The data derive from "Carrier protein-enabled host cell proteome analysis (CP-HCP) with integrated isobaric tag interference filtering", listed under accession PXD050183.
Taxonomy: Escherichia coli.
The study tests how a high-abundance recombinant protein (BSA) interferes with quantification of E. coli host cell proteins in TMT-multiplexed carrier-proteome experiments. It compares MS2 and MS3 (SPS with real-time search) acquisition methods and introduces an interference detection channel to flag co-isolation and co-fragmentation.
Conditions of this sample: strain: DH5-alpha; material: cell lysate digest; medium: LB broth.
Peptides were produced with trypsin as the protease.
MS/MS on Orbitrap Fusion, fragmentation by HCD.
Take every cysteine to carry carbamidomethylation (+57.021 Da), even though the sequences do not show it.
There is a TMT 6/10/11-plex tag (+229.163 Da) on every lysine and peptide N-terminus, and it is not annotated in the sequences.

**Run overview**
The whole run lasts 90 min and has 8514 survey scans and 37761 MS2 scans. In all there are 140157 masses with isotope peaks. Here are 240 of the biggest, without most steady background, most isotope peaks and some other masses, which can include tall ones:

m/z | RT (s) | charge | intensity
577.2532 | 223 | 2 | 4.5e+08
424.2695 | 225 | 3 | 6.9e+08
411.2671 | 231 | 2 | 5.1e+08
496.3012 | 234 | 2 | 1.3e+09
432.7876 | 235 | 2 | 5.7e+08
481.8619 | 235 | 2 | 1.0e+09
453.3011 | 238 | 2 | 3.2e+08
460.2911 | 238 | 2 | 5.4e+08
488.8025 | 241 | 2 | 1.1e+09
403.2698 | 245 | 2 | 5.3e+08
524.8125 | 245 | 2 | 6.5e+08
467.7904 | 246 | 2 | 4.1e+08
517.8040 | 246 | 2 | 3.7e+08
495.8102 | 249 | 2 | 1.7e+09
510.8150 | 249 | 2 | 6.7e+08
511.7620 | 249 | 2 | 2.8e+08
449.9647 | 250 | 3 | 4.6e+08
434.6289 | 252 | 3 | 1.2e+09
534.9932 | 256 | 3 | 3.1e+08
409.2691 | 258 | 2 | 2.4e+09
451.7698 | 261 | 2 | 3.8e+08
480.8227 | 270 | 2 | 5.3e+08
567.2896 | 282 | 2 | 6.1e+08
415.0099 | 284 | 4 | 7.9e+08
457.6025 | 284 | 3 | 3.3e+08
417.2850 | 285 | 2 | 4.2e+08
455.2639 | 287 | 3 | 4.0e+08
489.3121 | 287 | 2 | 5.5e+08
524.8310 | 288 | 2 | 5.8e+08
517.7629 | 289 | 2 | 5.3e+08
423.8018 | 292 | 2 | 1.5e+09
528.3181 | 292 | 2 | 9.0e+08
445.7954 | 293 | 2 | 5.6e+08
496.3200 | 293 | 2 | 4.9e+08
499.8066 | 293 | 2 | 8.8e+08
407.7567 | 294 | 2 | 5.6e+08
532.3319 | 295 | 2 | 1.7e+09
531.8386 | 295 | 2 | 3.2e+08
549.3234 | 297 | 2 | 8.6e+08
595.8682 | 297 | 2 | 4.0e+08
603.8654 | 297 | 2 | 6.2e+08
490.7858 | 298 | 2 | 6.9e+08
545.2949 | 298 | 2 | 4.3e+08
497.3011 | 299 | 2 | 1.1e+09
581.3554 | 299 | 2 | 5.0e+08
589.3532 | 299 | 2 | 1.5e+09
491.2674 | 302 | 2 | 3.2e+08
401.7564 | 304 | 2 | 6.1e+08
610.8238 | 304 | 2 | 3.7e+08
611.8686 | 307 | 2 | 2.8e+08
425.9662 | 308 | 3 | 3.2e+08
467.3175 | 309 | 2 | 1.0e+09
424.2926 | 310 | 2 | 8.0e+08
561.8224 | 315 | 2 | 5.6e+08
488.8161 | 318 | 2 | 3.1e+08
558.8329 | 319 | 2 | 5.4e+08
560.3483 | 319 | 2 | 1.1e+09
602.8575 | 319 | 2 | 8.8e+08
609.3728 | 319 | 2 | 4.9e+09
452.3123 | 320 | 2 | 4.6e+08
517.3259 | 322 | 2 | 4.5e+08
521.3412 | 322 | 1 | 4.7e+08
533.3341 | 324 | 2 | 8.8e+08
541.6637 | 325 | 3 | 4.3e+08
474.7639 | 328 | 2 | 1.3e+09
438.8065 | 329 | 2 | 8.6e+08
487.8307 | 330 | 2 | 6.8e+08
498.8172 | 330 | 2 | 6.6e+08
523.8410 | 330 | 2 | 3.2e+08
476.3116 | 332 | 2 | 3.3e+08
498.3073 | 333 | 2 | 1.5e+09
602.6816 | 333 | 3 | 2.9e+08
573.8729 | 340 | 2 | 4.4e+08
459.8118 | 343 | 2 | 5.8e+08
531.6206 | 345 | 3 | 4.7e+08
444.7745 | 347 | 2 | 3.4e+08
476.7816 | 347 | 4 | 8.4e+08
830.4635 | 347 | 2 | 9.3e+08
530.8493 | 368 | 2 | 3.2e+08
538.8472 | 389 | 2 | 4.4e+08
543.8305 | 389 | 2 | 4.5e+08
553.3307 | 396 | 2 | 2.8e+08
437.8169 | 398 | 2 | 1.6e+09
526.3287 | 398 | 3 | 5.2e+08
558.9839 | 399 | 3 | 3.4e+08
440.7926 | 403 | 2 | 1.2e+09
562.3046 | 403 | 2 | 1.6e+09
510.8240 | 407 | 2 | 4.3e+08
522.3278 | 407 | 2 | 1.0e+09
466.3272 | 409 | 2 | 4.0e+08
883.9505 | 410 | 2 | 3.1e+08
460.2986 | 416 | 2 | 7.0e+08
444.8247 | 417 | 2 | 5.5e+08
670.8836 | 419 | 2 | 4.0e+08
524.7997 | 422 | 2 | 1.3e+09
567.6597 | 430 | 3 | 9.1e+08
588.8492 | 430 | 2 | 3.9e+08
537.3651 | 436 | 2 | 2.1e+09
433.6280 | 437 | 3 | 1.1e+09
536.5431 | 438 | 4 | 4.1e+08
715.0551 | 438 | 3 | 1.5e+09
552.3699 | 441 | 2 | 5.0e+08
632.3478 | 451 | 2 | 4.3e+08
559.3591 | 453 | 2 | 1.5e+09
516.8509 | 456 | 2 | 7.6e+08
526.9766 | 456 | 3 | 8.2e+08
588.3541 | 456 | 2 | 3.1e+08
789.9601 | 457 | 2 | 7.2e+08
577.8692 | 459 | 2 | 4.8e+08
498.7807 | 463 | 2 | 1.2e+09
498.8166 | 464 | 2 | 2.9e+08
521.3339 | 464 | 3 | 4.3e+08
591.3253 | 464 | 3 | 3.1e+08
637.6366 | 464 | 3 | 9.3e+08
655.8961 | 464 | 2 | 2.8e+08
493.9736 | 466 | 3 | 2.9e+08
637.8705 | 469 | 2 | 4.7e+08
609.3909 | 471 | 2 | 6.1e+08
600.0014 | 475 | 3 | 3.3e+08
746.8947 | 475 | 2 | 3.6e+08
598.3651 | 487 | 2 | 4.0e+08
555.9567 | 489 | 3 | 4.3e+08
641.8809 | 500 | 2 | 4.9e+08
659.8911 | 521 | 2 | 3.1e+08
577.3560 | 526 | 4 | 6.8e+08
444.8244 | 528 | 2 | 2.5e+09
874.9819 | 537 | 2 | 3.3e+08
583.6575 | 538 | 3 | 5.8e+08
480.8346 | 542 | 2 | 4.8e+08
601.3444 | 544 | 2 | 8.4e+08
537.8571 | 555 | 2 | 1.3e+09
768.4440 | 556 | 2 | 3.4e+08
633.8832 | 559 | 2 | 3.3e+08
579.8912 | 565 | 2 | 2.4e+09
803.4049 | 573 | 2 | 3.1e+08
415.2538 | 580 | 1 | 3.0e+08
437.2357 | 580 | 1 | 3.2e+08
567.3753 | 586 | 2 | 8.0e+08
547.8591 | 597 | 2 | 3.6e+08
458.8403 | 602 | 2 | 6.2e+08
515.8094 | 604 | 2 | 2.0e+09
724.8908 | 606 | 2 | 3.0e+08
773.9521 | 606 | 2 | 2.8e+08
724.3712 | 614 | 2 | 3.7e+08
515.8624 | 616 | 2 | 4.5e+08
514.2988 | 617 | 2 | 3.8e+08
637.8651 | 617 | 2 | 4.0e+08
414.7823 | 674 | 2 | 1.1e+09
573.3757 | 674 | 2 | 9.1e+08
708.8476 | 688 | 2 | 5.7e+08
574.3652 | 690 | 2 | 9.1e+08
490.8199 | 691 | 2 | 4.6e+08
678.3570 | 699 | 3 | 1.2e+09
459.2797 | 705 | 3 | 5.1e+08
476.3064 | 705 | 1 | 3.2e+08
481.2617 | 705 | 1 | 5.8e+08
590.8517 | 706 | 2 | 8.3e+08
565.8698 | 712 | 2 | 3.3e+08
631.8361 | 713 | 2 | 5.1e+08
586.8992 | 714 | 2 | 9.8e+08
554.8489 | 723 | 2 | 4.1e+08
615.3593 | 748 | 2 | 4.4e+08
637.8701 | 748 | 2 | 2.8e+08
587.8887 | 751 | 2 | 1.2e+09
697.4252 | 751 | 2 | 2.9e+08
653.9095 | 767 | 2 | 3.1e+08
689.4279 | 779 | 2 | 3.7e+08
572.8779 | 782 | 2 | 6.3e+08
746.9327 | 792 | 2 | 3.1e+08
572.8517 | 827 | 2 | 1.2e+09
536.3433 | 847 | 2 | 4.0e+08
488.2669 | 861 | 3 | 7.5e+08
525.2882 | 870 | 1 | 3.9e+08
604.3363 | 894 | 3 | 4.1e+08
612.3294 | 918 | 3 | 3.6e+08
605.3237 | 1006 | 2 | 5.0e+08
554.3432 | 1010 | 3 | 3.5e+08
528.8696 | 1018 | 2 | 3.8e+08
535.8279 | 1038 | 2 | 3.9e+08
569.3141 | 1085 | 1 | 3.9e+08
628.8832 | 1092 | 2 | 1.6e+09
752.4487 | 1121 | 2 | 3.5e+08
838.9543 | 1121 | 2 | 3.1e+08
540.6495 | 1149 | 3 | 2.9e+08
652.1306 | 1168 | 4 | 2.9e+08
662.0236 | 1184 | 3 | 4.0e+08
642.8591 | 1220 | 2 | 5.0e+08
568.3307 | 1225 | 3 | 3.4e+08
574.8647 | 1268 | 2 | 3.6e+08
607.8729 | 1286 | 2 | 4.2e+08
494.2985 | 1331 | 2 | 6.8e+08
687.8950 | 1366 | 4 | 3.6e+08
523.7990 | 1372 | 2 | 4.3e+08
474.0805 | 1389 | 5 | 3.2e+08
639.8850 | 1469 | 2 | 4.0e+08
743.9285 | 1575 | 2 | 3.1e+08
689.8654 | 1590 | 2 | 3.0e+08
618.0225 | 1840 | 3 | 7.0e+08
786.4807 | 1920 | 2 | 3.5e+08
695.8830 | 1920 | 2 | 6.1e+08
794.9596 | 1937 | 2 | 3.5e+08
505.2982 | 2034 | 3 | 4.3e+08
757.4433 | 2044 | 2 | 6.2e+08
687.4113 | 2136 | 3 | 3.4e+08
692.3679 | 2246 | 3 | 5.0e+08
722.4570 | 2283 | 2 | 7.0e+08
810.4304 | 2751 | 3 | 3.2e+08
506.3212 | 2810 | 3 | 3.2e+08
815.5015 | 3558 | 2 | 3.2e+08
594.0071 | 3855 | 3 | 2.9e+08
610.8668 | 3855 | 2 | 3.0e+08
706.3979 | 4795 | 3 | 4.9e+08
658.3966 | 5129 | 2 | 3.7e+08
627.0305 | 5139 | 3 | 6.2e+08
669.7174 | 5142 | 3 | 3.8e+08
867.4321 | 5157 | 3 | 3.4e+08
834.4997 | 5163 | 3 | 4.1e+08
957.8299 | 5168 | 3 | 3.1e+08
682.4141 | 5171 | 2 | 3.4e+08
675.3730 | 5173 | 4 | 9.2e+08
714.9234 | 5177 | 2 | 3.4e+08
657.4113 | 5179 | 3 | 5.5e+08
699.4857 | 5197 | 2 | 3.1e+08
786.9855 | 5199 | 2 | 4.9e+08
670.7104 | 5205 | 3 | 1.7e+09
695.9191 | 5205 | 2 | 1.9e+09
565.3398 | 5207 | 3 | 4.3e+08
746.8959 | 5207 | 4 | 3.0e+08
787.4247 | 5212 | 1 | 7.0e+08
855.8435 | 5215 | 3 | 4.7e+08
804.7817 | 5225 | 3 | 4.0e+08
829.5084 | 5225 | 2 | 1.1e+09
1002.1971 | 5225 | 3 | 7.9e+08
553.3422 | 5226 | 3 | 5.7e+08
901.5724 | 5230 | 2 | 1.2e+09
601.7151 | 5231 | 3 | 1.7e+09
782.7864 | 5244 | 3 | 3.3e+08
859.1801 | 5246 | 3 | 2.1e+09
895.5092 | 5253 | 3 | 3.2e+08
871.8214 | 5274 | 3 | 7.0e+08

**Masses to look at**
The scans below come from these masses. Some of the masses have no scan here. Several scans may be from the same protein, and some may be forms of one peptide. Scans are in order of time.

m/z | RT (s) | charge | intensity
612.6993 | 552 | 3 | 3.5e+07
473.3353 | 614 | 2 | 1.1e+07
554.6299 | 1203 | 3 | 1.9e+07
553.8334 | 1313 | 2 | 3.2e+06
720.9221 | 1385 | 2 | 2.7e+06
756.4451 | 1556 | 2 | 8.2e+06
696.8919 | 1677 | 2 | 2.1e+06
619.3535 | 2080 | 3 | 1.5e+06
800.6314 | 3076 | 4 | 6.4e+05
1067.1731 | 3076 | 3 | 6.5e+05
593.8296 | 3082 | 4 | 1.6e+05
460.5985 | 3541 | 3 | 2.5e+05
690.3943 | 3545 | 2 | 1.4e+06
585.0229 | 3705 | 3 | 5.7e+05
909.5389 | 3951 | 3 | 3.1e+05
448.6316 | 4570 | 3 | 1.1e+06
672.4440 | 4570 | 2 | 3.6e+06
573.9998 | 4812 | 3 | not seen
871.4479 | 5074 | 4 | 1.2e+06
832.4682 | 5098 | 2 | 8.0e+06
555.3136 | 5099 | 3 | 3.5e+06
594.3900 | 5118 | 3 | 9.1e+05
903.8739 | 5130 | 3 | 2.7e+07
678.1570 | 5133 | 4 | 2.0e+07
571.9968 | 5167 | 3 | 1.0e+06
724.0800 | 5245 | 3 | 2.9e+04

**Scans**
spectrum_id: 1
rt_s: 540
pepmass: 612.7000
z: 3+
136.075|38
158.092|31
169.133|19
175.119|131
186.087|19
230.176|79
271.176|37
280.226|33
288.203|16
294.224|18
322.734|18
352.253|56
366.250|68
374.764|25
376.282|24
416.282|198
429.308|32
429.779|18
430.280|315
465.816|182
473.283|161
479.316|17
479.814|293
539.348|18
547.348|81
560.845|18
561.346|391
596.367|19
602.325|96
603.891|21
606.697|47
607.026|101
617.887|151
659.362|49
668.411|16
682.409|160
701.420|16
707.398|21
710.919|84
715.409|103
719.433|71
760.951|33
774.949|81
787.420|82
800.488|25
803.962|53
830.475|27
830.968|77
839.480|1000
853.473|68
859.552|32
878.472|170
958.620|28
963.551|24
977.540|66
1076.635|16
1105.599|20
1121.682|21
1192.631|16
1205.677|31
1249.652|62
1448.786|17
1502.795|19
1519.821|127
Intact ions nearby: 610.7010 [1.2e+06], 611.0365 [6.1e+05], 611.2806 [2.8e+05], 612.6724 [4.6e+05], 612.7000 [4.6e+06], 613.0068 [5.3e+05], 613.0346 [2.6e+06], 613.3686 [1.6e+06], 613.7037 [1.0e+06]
Possible peptides:
1. KGSQVYIEGQLR (high)
Protein: Single-stranded DNA-binding protein (ssb, P0AGE2)
Matched peaks: [(175.12, "y1"), (288.20, "y2"), (473.28, "y4"), (602.33, "y5"), (715.41, "y6"), (878.47, "y7"), (977.54, "y8"), (1105.60, "y9"), (1192.63, "y10"), (1249.65, "y11"), (294.22, "b1(2+)"), (322.73, "b2(2+)"), (366.25, "b3(2+)"), (859.55, "b4"), (430.28, "b4(2+)"), (958.62, "b5"), (479.81, "b5(2+)"), (1121.68, "b6"), (561.35, "b6(2+)"), (617.89, "b7(2+)"), (682.41, "b8(2+)"), (710.92, "b9(2+)"), (774.95, "b10(2+)"), (158.09, "y1-17"), (271.18, "y2-17"), (606.70, "precursor-18(3+)"), (607.03, "precursor-17(3+)"), (186.09, "internal GQ"), (136.08, "imm. Y")]

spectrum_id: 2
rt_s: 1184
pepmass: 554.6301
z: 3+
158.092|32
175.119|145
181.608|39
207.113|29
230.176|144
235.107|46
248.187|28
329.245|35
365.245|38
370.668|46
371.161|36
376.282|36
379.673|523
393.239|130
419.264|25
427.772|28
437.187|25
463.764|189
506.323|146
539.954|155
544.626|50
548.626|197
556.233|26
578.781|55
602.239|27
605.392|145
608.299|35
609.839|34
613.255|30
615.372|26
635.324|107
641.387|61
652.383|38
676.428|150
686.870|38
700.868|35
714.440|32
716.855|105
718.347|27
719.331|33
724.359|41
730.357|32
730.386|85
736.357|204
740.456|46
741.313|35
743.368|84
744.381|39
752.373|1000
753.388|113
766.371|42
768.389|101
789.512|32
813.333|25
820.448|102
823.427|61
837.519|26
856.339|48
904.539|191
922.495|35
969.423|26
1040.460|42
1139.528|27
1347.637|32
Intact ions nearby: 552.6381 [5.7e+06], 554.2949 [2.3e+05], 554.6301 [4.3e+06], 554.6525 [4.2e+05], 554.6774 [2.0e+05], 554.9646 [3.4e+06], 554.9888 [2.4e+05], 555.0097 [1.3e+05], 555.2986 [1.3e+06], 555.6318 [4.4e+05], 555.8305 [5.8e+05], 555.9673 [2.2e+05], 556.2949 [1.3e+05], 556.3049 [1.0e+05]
Possible peptides: no reliable match

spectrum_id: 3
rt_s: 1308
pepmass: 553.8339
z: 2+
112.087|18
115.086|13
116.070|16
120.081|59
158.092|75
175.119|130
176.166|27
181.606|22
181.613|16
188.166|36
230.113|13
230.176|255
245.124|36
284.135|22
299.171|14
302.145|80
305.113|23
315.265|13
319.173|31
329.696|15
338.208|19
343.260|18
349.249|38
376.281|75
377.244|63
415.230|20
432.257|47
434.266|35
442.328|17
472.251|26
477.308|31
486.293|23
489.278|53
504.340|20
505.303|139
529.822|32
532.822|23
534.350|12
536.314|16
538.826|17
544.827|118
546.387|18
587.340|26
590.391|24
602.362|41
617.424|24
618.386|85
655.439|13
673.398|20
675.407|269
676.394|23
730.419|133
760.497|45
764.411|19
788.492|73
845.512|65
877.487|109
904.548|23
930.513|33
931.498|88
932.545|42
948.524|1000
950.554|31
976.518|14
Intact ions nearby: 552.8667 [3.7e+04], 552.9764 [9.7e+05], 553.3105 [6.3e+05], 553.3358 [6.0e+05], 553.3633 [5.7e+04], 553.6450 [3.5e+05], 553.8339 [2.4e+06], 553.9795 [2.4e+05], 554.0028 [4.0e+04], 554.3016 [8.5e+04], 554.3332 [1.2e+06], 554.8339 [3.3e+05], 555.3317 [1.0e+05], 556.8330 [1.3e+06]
Possible peptides:
1. FGAIGIGSR (high)
Protein: Protein MioC (mioC, P58208)
Matched peaks: [(175.12, "y1"), (319.17, "y3"), (432.26, "y4"), (489.28, "y5"), (602.36, "y6"), (673.40, "y7"), (730.42, "y8"), (377.24, "b1"), (434.27, "b2"), (505.30, "b3"), (618.39, "b4"), (675.41, "b5"), (788.49, "b6"), (845.51, "b7"), (932.55, "b8"), (158.09, "y1-17"), (245.12, "y2-17"), (302.15, "y3-17"), (415.23, "y4-17"), (472.25, "y5-17"), (349.25, "a1"), (477.31, "a3"), (590.39, "a4"), (760.50, "a6"), (904.55, "a8"), (544.83, "precursor-18(2+)"), (299.17, "internal GAIG"), (112.09, "imm. R-17"), (120.08, "imm. F")]

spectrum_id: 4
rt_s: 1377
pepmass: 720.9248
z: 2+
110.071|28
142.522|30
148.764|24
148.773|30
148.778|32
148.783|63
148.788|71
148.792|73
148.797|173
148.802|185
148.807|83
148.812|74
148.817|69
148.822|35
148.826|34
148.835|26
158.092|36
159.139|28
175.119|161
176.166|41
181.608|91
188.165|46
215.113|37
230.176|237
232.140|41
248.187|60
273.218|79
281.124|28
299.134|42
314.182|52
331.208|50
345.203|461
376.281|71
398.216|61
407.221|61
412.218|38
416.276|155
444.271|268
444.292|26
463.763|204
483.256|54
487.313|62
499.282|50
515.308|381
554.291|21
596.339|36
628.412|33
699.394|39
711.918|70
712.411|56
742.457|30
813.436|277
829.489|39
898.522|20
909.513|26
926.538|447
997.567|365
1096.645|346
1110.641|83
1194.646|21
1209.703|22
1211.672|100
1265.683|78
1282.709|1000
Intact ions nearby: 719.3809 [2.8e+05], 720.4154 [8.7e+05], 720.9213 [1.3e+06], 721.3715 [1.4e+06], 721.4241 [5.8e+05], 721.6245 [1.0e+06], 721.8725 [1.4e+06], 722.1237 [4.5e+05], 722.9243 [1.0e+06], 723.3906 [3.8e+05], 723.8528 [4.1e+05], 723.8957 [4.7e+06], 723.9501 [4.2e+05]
Possible peptides:
1. DVAPSNLAIVGR (high)
Protein: UTP--glucose-1-phosphate uridylyltransferase (galU, P0AEP5)
Matched peaks: [(175.12, "y1"), (232.14, "y2"), (331.21, "y3"), (444.29, "y4"), (628.41, "y6"), (742.46, "y7"), (829.49, "y8"), (926.54, "y9"), (1096.65, "y11"), (345.20, "b1"), (444.27, "b2"), (515.31, "b3"), (699.39, "b5"), (813.44, "b6"), (997.57, "b8"), (1110.64, "b9"), (1209.70, "b10"), (158.09, "y1-17"), (215.11, "y2-17"), (314.18, "y3-17"), (909.51, "y9-17"), (416.28, "a2"), (487.31, "a3"), (711.92, "precursor-18(2+)"), (712.41, "precursor-17(2+)"), (281.12, "internal PSN-18"), (299.13, "internal PSN"), (412.22, "internal PSNL"), (483.26, "internal PSNLA"), (596.34, "internal PSNLAI")]

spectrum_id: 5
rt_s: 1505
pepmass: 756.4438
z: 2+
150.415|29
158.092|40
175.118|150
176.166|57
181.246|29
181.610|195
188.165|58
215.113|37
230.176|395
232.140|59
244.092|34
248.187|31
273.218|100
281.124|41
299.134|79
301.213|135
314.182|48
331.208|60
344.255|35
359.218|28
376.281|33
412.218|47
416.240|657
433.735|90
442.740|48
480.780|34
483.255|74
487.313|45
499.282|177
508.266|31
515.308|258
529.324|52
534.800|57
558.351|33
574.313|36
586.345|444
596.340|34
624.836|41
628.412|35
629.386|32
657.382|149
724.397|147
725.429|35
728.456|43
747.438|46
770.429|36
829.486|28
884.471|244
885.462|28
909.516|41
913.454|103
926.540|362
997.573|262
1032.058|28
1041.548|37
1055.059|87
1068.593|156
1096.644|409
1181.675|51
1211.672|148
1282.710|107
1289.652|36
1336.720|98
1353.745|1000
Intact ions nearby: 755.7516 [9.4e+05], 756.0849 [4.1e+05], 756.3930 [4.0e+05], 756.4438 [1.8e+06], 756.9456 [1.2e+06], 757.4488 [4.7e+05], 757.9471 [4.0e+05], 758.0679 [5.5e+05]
Compared with scan 4, the neutral mass is about 71.04 Da heavier. Recurring here: scan 4's y1, y2, y3, y6, y8, y9 and y11. Shifted by that mass: scan 4's b1 to 416.24 (b2 here), b2 to 515.31 (b3 here), b3 to 586.35 (b4 here), b5 to 770.43 (b6 here), b6 to 884.47 (b7 here).
Possible peptides:
1. ADVAPSNLAIVGR (high)
Protein: UTP--glucose-1-phosphate uridylyltransferase (galU, P0AEP5)
Matched peaks: [(175.12, "y1"), (232.14, "y2"), (331.21, "y3"), (628.41, "y6"), (829.49, "y8"), (926.54, "y9"), (997.57, "y10"), (1096.64, "y11"), (1211.67, "y12"), (301.21, "b1"), (416.24, "b2"), (515.31, "b3"), (586.35, "b4"), (770.43, "b6"), (884.47, "b7"), (1068.59, "b9"), (1181.68, "b10"), (158.09, "y1-17"), (215.11, "y2-17"), (314.18, "y3-17"), (725.43, "y7-17"), (909.52, "y9-17"), (487.31, "a3"), (747.44, "precursor-18(2+)"), (281.12, "internal PSN-18"), (299.13, "internal PSN"), (412.22, "internal PSNL"), (483.26, "internal PSNLA"), (596.34, "internal PSNLAI")]

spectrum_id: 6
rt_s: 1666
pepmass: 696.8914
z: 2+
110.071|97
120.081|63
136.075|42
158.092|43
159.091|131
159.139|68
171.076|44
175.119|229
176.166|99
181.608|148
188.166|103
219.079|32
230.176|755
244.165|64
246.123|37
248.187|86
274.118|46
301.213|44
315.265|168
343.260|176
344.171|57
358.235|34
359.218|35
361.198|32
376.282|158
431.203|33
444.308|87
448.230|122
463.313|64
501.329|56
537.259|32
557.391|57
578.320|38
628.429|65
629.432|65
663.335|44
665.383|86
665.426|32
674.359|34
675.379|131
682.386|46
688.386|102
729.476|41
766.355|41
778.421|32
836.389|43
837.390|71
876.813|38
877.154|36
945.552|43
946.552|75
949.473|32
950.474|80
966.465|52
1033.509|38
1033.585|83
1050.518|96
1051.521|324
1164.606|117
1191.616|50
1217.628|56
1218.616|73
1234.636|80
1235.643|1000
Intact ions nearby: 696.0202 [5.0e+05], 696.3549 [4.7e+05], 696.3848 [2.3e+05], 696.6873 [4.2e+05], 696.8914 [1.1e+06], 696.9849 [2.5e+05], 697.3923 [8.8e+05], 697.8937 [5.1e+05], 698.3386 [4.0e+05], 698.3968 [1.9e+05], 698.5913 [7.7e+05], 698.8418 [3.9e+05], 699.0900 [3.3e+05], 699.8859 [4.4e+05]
Possible peptides:
1. ITLATSESWR (high)
Protein: Single-stranded DNA-binding protein (ssb, P0AGE2)
Matched peaks: [(175.12, "y1"), (361.20, "y2"), (448.23, "y3"), (836.39, "y7"), (949.47, "y8"), (1050.52, "y9"), (343.26, "b1"), (444.31, "b2"), (557.39, "b3"), (628.43, "b4"), (729.48, "b5"), (945.55, "b7"), (158.09, "y1-17"), (344.17, "y2-17"), (431.20, "y3-17"), (1033.51, "y9-17"), (315.27, "a1"), (688.39, "precursor-17(2+)"), (159.09, "imm. W")]

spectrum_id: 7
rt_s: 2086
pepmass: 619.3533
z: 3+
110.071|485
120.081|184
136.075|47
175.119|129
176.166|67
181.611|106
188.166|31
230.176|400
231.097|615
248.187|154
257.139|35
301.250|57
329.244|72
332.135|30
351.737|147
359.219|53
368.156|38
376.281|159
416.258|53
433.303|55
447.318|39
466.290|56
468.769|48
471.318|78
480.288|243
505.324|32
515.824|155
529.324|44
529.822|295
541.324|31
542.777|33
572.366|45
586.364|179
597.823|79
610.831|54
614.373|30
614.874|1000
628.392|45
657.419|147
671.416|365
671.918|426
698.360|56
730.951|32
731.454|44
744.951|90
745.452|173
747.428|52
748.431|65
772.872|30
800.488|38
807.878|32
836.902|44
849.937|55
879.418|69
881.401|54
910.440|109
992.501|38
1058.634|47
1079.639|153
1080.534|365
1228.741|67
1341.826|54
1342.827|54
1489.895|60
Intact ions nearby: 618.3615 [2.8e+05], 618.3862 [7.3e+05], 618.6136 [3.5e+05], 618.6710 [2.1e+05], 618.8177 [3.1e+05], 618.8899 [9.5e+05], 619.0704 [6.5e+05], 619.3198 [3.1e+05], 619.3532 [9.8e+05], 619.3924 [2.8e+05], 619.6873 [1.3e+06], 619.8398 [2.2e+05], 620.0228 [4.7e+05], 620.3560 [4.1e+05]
Possible peptides:
1. KDEQVIGIFHPD (high)
Protein: Uncharacterized protein YheV (yheV, P0ADX0)
Matched peaks: [(231.10, "y2"), (368.16, "y3"), (351.74, "b2(2+)"), (416.26, "b3(2+)"), (480.29, "b4(2+)"), (1058.63, "b5"), (529.82, "b5(2+)"), (586.36, "b6(2+)"), (1228.74, "b7"), (614.87, "b7(2+)"), (1341.83, "b8"), (671.42, "b8(2+)"), (744.95, "b9(2+)"), (110.07, "imm. H"), (120.08, "imm. F"), (671.92, "b8(2+) iso1"), (1342.83, "b8 iso1")]

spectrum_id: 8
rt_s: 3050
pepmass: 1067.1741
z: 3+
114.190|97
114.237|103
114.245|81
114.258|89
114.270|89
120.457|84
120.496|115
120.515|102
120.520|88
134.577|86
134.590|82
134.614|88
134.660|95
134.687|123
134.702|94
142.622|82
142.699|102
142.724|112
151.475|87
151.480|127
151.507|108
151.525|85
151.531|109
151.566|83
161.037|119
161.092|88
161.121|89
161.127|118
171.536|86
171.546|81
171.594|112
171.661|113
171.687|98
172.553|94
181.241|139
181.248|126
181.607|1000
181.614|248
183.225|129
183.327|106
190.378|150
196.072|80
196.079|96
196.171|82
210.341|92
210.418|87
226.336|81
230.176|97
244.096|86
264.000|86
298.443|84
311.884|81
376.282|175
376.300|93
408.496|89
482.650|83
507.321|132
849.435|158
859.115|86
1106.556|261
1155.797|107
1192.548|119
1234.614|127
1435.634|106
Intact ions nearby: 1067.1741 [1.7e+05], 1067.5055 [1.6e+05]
Possible peptides:
1. NVGSFDNNDENVGSGMVGAPACGDVMK (fairly high)
Protein: Iron-sulfur cluster assembly scaffold protein IscU (iscU, P0ACD6)
Matched peaks: [(376.28, "y1"), (507.32, "y2"), (1106.56, "y8"), (1234.61, "y10"), (849.44, "b6"), (1192.55, "b9"), (1435.63, "b11")]

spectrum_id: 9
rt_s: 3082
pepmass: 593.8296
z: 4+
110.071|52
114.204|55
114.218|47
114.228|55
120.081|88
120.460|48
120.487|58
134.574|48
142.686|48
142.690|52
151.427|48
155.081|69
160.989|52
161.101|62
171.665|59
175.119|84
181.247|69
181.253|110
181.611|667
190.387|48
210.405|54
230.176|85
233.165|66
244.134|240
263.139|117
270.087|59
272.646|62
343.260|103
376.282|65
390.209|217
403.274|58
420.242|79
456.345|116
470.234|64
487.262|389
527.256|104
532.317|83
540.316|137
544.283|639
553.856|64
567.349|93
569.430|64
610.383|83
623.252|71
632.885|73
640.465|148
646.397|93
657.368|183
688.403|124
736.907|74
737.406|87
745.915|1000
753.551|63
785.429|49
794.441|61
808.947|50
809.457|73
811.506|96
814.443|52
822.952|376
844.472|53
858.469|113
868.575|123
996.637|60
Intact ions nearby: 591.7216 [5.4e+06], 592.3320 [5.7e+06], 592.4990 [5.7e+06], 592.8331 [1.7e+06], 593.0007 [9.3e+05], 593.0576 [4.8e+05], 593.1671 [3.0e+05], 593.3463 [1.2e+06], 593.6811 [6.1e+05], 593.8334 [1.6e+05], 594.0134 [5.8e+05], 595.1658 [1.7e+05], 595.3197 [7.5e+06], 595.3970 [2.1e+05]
Possible peptides:
1. IIIAIDAGHGGQDPGAIGPGGTR (high)
Protein: N-acetylmuramoyl-L-alanine amidase AmiB (amiB, P26365)
Matched peaks: [(175.12, "y1"), (390.21, "y4"), (487.26, "y5"), (244.13, "y5(2+)"), (544.28, "y6"), (272.65, "y6(2+)"), (657.37, "y7"), (785.43, "y9"), (343.26, "b1"), (456.35, "b2"), (569.43, "b3"), (640.47, "b4"), (753.55, "b5"), (868.58, "b6"), (996.64, "b8"), (567.35, "b9(2+)"), (688.40, "b12(2+)"), (745.92, "b13(2+)"), (794.44, "b14(2+)"), (822.95, "b15(2+)"), (858.47, "b16(2+)"), (470.23, "y5-17"), (527.26, "y6-17"), (736.91, "b13-18(2+)"), (737.41, "b13-17(2+)"), (814.44, "b15-17(2+)"), (155.08, "internal PG"), (110.07, "imm. H")]

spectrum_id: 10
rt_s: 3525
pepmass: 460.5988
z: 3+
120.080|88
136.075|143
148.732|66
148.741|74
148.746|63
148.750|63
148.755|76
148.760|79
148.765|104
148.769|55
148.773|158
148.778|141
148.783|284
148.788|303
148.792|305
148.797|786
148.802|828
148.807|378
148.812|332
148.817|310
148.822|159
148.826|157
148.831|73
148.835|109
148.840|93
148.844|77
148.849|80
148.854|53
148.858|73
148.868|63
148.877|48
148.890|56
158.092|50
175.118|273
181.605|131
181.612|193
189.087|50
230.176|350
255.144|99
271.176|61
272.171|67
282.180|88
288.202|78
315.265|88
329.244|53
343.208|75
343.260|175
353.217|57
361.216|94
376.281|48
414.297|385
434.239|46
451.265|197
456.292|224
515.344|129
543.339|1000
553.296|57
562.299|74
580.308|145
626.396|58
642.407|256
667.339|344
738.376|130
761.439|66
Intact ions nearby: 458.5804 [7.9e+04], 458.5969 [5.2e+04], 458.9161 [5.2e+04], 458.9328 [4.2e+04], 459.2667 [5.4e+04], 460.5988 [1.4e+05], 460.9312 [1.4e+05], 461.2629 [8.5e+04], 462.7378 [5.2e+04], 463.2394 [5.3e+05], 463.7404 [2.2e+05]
Possible peptides:
1. LAEVASEYLR (high)
Protein: Single-stranded DNA-binding protein (ssb, P0AGE2)
Matched peaks: [(175.12, "y1"), (288.20, "y2"), (451.27, "y3"), (580.31, "y4"), (667.34, "y5"), (738.38, "y6"), (642.41, "b4"), (158.09, "y1-17"), (271.18, "y2-17"), (434.24, "y3-17"), (562.30, "y4-18"), (136.08, "imm. Y")]

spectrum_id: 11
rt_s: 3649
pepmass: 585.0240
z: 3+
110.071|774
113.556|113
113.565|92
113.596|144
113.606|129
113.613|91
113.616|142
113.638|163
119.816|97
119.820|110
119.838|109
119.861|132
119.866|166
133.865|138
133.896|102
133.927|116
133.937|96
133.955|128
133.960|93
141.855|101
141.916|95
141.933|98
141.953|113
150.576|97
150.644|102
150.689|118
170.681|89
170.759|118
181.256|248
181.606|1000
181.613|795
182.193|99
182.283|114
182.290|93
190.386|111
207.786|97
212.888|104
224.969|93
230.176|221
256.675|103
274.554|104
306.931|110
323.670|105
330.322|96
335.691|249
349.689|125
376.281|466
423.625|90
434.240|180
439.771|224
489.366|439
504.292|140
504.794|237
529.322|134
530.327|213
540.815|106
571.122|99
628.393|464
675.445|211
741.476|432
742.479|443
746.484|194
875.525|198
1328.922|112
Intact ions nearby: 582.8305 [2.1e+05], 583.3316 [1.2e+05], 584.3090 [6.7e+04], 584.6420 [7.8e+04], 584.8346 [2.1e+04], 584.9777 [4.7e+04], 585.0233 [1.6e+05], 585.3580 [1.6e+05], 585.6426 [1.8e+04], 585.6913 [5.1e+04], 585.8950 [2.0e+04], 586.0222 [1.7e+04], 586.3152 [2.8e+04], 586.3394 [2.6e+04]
Possible peptides:
1. EGLVLHEAWLK (high)
Protein: NMN amidohydrolase-like protein YfaY (yfaY, P77808)
Matched peaks: [(376.28, "y1"), (489.37, "y2"), (675.45, "y3"), (746.48, "y4"), (875.53, "y5"), (529.32, "b3"), (628.39, "b4"), (741.48, "b5"), (439.77, "b6(2+)"), (504.29, "b7(2+)"), (110.07, "imm. H")]

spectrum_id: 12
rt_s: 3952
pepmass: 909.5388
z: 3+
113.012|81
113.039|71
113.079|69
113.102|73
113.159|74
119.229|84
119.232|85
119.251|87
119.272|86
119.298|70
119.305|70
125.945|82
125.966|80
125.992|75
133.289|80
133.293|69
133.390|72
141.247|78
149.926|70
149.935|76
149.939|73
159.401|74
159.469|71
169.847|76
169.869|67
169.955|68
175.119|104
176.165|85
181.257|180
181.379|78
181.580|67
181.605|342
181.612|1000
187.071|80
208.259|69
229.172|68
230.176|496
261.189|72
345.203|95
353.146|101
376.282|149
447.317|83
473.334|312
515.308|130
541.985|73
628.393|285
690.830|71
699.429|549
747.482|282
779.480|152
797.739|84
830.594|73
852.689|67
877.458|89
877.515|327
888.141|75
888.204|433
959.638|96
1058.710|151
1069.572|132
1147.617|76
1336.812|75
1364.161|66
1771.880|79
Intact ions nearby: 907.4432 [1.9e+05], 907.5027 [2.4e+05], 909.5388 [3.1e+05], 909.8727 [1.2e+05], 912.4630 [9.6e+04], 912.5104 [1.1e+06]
Possible peptides:
1. GVELAPGESVPM[Oxidation]VGVVEKPK at M+1 (high)
Protein: UTP--glucose-1-phosphate uridylyltransferase (galU, P0AEP5)
Matched peaks: [(376.28, "y1"), (473.33, "y2"), (830.59, "y3"), (959.64, "y4"), (1058.71, "y5"), (779.48, "y10(2+)"), (515.31, "b3"), (628.39, "b4"), (699.43, "b5"), (1069.57, "b9"), (747.48, "y10-64(2+)")]

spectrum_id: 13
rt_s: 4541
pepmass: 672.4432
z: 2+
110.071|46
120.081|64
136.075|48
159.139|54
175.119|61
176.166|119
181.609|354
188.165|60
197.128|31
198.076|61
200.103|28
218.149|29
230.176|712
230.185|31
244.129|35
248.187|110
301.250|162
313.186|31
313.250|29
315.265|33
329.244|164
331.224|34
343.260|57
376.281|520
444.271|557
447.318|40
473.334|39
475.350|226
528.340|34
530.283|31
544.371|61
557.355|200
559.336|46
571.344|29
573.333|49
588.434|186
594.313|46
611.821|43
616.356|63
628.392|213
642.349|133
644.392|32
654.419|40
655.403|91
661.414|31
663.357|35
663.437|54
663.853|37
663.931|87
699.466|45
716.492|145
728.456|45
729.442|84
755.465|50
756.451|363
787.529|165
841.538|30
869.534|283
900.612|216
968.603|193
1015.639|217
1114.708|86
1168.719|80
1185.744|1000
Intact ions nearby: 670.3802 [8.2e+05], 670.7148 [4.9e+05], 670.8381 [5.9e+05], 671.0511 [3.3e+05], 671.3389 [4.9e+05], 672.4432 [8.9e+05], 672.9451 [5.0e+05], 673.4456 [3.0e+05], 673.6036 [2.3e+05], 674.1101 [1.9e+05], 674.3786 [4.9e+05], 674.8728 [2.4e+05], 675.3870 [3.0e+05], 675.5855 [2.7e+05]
Possible peptides:
1. VDLAQLVK (high)
Protein: Biosynthetic arginine decarboxylase (speA, Q8XCX9)
Matched peaks: [(376.28, "y1"), (475.35, "y2"), (588.43, "y3"), (716.49, "y4"), (787.53, "y5"), (900.61, "y6"), (1015.64, "y7"), (329.24, "b1"), (444.27, "b2"), (557.36, "b3"), (628.39, "b4"), (756.45, "b5"), (869.53, "b6"), (968.60, "b7"), (699.47, "y4-17"), (301.25, "a1"), (728.46, "a5"), (841.54, "a6"), (663.44, "precursor-18(2+)"), (663.93, "precursor-17(2+)"), (200.10, "internal AQ")]

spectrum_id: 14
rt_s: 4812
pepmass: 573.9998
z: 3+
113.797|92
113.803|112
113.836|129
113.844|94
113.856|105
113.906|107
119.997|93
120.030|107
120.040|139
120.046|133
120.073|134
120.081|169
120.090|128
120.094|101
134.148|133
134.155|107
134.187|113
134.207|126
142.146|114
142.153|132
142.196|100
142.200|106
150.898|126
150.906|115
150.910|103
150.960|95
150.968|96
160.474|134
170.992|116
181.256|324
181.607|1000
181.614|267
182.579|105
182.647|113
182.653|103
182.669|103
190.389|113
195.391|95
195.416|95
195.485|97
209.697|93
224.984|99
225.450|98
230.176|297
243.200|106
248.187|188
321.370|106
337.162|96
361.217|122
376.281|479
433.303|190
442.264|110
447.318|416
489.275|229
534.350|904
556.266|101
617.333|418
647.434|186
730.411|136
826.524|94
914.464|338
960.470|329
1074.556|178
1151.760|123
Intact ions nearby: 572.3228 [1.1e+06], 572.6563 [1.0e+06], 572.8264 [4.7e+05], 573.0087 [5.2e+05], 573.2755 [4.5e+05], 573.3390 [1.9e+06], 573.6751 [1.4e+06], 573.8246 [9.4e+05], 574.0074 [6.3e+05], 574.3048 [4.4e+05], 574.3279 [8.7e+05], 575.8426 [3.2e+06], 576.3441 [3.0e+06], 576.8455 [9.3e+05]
Possible peptides: not identified

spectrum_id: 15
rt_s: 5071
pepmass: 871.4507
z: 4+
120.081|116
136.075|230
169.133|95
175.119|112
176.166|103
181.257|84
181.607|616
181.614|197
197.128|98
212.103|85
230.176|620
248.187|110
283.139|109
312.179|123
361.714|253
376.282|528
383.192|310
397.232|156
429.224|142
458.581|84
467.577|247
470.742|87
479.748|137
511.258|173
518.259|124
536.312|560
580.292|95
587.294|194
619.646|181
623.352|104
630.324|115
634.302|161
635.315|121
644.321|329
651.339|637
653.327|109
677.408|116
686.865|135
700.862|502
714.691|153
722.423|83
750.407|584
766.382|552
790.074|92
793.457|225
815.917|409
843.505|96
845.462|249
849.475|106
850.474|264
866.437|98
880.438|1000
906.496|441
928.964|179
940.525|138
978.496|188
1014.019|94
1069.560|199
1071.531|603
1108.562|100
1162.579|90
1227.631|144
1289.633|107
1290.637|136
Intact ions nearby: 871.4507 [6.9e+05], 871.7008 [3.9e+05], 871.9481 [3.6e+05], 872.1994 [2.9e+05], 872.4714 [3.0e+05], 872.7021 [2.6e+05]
Possible peptides:
1. RFDETGHSQIMVEPVADVTAYGVVDCK at M+1 (high)
Protein: UTP--glucose-1-phosphate uridylyltransferase (galU, P0AEP5)
Matched peaks: [(376.28, "y1"), (536.31, "y2"), (651.34, "y3"), (750.41, "y4"), (849.48, "y5"), (906.50, "y6"), (1069.56, "y7"), (580.29, "b8(2+)"), (644.32, "b9(2+)"), (700.86, "b10(2+)"), (467.58, "b10(3+)"), (766.38, "b11(2+)"), (511.26, "b11(3+)"), (815.92, "b12(2+)"), (880.44, "b13(2+)"), (587.29, "b13(3+)"), (928.96, "b14(2+)"), (619.65, "b14(3+)"), (978.50, "b15(2+)"), (1014.02, "b16(2+)"), (1071.53, "b17(2+)"), (714.69, "b17(3+)"), (635.32, "b9-18(2+)"), (1162.58, "b19-18(2+)"), (169.13, "internal PV-28"), (197.13, "internal PV"), (383.19, "internal PVAD"), (120.08, "imm. F"), (136.08, "imm. Y"), (850.47, "y5 iso1")]

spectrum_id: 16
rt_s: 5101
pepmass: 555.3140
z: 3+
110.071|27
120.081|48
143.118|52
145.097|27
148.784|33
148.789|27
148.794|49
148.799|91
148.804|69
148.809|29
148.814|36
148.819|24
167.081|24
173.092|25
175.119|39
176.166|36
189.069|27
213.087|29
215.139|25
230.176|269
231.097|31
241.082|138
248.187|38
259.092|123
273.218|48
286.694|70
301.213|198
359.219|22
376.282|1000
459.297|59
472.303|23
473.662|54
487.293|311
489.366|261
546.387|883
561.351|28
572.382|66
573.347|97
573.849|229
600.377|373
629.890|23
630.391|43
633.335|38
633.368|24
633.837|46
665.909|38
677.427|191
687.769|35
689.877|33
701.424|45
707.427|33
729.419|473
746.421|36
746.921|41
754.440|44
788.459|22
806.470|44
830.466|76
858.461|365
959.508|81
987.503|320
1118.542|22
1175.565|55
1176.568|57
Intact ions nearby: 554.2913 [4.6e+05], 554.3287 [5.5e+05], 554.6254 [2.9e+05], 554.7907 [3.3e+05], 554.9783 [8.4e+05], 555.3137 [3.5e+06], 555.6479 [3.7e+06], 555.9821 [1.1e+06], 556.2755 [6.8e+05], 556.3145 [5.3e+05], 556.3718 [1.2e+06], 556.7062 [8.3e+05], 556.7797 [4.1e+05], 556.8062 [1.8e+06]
Possible peptides:
1. AWLEEEMGIK (high)
Protein: UTP--glucose-1-phosphate uridylyltransferase (galU, P0AEP5)
Matched peaks: [(376.28, "y1"), (489.37, "y2"), (546.39, "y3"), (677.43, "y4"), (806.47, "y5"), (301.21, "b1"), (487.29, "b2"), (600.38, "b3"), (729.42, "b4"), (858.46, "b5"), (987.50, "b6"), (1118.54, "b7"), (1175.57, "b8"), (788.46, "y5-18"), (273.22, "a1"), (459.30, "a2"), (572.38, "a3"), (701.42, "a4"), (830.47, "a5"), (959.51, "a6"), (189.07, "internal MG"), (231.10, "internal EE-28"), (241.08, "internal EE-18"), (259.09, "internal EE"), (1176.57, "b8 iso1")]

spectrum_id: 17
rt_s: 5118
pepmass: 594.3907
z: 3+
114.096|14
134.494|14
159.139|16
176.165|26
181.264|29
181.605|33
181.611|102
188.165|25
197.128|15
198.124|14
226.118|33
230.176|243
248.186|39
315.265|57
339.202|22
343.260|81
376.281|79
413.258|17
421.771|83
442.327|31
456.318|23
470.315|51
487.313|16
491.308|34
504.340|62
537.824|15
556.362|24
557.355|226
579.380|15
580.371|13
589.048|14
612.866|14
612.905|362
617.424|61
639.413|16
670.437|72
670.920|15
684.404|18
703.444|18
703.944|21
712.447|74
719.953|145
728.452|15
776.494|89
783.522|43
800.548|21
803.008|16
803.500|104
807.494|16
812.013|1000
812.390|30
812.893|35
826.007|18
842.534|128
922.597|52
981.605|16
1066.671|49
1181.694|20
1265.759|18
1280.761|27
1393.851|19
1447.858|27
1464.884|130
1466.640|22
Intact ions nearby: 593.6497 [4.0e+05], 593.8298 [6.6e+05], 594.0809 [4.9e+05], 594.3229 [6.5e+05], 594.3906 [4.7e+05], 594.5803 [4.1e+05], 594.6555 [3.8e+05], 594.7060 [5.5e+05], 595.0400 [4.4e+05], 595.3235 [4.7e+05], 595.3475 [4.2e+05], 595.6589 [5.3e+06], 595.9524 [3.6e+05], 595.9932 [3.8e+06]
Possible peptides:
1. IVDLLRPQLQK (high)
Protein: Iron uptake system component EfeO (efeO, Q8XAS6)
Matched peaks: [(376.28, "y1"), (504.34, "y2"), (617.42, "y3"), (842.53, "y5"), (421.77, "y5(2+)"), (556.36, "y7(2+)"), (612.91, "y8(2+)"), (719.95, "y10(2+)"), (343.26, "b1"), (442.33, "b2"), (557.36, "b3"), (670.44, "b4"), (783.52, "b5"), (470.32, "b6(2+)"), (639.41, "b9(2+)"), (703.44, "b10(2+)"), (487.31, "y2-17"), (728.45, "y4-17"), (413.26, "y5-17(2+)"), (981.61, "y6-17"), (491.31, "y6-17(2+)"), (922.60, "b6-17"), (315.27, "a1"), (198.12, "internal PQ-28"), (226.12, "internal PQ"), (339.20, "internal PQL"), (703.94, "b10(2+) iso1")]

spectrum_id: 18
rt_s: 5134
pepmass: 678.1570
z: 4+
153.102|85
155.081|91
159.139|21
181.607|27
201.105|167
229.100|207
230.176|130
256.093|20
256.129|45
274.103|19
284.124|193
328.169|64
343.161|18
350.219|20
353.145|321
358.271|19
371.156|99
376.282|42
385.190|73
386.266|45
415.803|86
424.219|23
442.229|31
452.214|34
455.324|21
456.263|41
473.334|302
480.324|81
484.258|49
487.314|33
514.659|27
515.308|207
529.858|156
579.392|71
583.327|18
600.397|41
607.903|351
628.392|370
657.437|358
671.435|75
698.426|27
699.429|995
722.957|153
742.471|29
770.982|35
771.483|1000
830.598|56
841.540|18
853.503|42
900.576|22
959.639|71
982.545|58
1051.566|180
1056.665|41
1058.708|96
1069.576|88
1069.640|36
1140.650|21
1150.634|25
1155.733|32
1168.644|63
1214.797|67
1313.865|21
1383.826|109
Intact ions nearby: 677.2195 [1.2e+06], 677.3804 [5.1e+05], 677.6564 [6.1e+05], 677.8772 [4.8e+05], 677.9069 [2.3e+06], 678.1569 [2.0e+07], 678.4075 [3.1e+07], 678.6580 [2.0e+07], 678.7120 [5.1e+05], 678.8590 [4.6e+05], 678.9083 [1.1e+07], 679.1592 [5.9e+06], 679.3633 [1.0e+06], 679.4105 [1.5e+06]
Possible peptides:
1. GVELAPGESVPMVGVVEKPK (high)
Protein: UTP--glucose-1-phosphate uridylyltransferase (galU, P0AEP5)
Matched peaks: [(376.28, "y1"), (473.33, "y2"), (830.60, "y3"), (415.80, "y3(2+)"), (959.64, "y4"), (480.32, "y4(2+)"), (1058.71, "y5"), (529.86, "y5(2+)"), (579.39, "y6(2+)"), (1214.80, "y7"), (607.90, "y7(2+)"), (1313.87, "y8"), (657.44, "y8(2+)"), (722.96, "y9(2+)"), (771.48, "y10(2+)"), (514.66, "y10(3+)"), (386.27, "b2"), (515.31, "b3"), (628.39, "b4"), (699.43, "b5"), (853.50, "b7"), (982.55, "b8"), (1069.58, "b9"), (1168.64, "b10"), (455.32, "y2-18"), (1051.57, "b9-18"), (1150.63, "b10-18"), (358.27, "a2"), (487.31, "a3"), (600.40, "a4"), (671.44, "a5"), (1140.65, "a10"), (155.08, "internal PG")]

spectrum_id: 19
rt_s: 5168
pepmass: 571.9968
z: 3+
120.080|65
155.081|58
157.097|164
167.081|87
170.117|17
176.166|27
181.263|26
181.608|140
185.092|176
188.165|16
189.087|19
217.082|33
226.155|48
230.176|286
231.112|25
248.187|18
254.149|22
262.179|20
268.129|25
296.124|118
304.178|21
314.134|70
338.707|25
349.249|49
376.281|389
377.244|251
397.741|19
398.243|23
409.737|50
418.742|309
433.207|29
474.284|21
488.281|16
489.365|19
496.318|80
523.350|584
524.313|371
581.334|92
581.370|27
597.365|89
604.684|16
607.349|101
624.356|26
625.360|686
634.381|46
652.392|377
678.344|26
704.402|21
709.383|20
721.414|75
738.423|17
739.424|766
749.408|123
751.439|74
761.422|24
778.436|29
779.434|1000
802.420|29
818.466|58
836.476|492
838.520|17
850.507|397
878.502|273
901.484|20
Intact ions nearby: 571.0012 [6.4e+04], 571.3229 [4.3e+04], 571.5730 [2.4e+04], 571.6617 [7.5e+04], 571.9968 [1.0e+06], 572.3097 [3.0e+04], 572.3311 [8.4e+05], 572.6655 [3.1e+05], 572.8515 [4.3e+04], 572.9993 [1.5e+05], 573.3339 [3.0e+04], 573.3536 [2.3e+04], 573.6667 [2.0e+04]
Possible peptides:
1. FFTPGVPSEFK (high)
Protein: NMN amidohydrolase-like protein YfaY (yfaY, P77808)
Matched peaks: [(376.28, "y1"), (523.35, "y2"), (262.18, "y2(2+)"), (652.39, "y3"), (739.42, "y4"), (836.48, "y5"), (418.74, "y5(2+)"), (377.24, "b1"), (524.31, "b2"), (625.36, "b3"), (779.43, "b5"), (878.50, "b6"), (634.38, "y3-18"), (721.41, "y4-18"), (818.47, "y5-18"), (409.74, "y5-18(2+)"), (488.28, "y7-17(2+)"), (607.35, "b3-18"), (704.40, "b4-18"), (761.42, "b5-18"), (349.25, "a1"), (496.32, "a2"), (597.37, "a3"), (751.44, "a5"), (850.51, "a6"), (155.08, "internal PG"), (157.10, "internal GV"), (167.08, "internal PS-18"), (185.09, "internal PS"), (189.09, "internal SE-28"), (217.08, "internal SE"), (120.08, "imm. F")]

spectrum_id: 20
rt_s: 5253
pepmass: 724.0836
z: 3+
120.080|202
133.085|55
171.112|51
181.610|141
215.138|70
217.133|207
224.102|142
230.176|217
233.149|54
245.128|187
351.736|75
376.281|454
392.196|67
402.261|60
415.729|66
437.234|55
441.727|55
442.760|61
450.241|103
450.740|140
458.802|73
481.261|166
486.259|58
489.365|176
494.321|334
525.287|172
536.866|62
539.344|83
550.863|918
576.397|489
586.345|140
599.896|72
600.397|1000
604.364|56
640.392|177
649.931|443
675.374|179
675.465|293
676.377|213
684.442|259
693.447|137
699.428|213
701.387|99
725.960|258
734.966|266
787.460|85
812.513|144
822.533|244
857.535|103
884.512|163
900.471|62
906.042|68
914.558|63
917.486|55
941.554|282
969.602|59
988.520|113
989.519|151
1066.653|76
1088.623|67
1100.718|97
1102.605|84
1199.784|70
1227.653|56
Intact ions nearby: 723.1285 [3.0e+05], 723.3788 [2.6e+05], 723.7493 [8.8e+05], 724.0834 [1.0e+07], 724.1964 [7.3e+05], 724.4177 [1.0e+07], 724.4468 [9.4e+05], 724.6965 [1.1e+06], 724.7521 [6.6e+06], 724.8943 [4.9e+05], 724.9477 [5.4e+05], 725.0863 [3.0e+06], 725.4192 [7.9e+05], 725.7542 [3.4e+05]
Possible peptides:
1. LNELLEFPTPFTYK (high)
Protein: UPF0250 protein YbeD (ybeD, P0A8J6)
Matched peaks: [(376.28, "y1"), (539.34, "y2"), (640.39, "y3"), (787.46, "y4"), (884.51, "y5"), (442.76, "y5(2+)"), (586.35, "b3"), (699.43, "b4"), (812.51, "b5"), (941.55, "b6"), (1088.62, "b7"), (120.08, "imm. F")]

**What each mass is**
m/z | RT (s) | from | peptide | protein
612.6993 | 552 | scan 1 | KGSQVYIEGQLR | ssb
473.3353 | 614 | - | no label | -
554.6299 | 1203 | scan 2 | no label | -
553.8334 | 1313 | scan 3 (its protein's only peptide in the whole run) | FGAIGIGSR | mioC (rests on one peptide)
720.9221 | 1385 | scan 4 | DVAPSNLAIVGR | galU
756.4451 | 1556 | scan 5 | ADVAPSNLAIVGR | galU
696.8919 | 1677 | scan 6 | ITLATSESWR | ssb
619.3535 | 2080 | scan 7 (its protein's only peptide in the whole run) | KDEQVIGIFHPD | yheV (rests on one peptide)
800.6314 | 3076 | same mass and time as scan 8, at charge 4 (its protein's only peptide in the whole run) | NVGSFDNNDENVGSGMVGAPACGDVMK | iscU (rests on one peptide)
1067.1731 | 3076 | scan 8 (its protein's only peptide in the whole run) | NVGSFDNNDENVGSGMVGAPACGDVMK | iscU (rests on one peptide)
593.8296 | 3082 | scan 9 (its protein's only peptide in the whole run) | IIIAIDAGHGGQDPGAIGPGGTR | amiB (rests on one peptide)
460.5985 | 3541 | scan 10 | LAEVASEYLR | ssb
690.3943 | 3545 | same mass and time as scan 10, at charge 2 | LAEVASEYLR | ssb
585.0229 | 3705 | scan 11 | EGLVLHEAWLK | yfaY
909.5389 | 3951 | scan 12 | GVELAPGESVPM[Oxidation]VGVVEKPK at M+1 | galU
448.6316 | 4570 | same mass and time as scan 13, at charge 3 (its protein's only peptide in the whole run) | VDLAQLVK | speA (rests on one peptide)
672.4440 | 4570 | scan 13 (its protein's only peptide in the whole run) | VDLAQLVK | speA (rests on one peptide)
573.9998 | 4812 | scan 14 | no label | -
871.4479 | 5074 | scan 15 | RFDETGHSQIMVEPVADVTAYGVVDCK at M+1 | galU
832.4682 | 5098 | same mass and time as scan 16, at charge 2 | AWLEEEMGIK | galU
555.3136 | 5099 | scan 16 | AWLEEEMGIK | galU
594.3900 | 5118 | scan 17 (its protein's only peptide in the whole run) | IVDLLRPQLQK | efeO (rests on one peptide)
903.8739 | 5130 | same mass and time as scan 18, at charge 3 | GVELAPGESVPMVGVVEKPK | galU
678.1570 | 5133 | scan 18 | GVELAPGESVPMVGVVEKPK | galU
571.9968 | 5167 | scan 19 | FFTPGVPSEFK | yfaY
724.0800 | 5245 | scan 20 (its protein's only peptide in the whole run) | LNELLEFPTPFTYK | ybeD (rests on one peptide)

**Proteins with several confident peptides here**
- Scans 1, 6 and 10: 3 peptides of Single-stranded DNA-binding protein (ssb, P0AGE2). These scans cover residues 33-42 and 64-85 of its 178 residues.
- Scans 4, 5, 12, 15, 16 and 18: 5 peptides of UTP--glucose-1-phosphate uridylyltransferase (galU, P0AEP5). These scans cover residues 158-217 and 292-301 of its 302 residues.
- Scans 11 and 19: 2 peptides of NMN amidohydrolase-like protein YfaY (yfaY, P77808). These scans cover residues 88-98 and 148-158 of its 400 residues.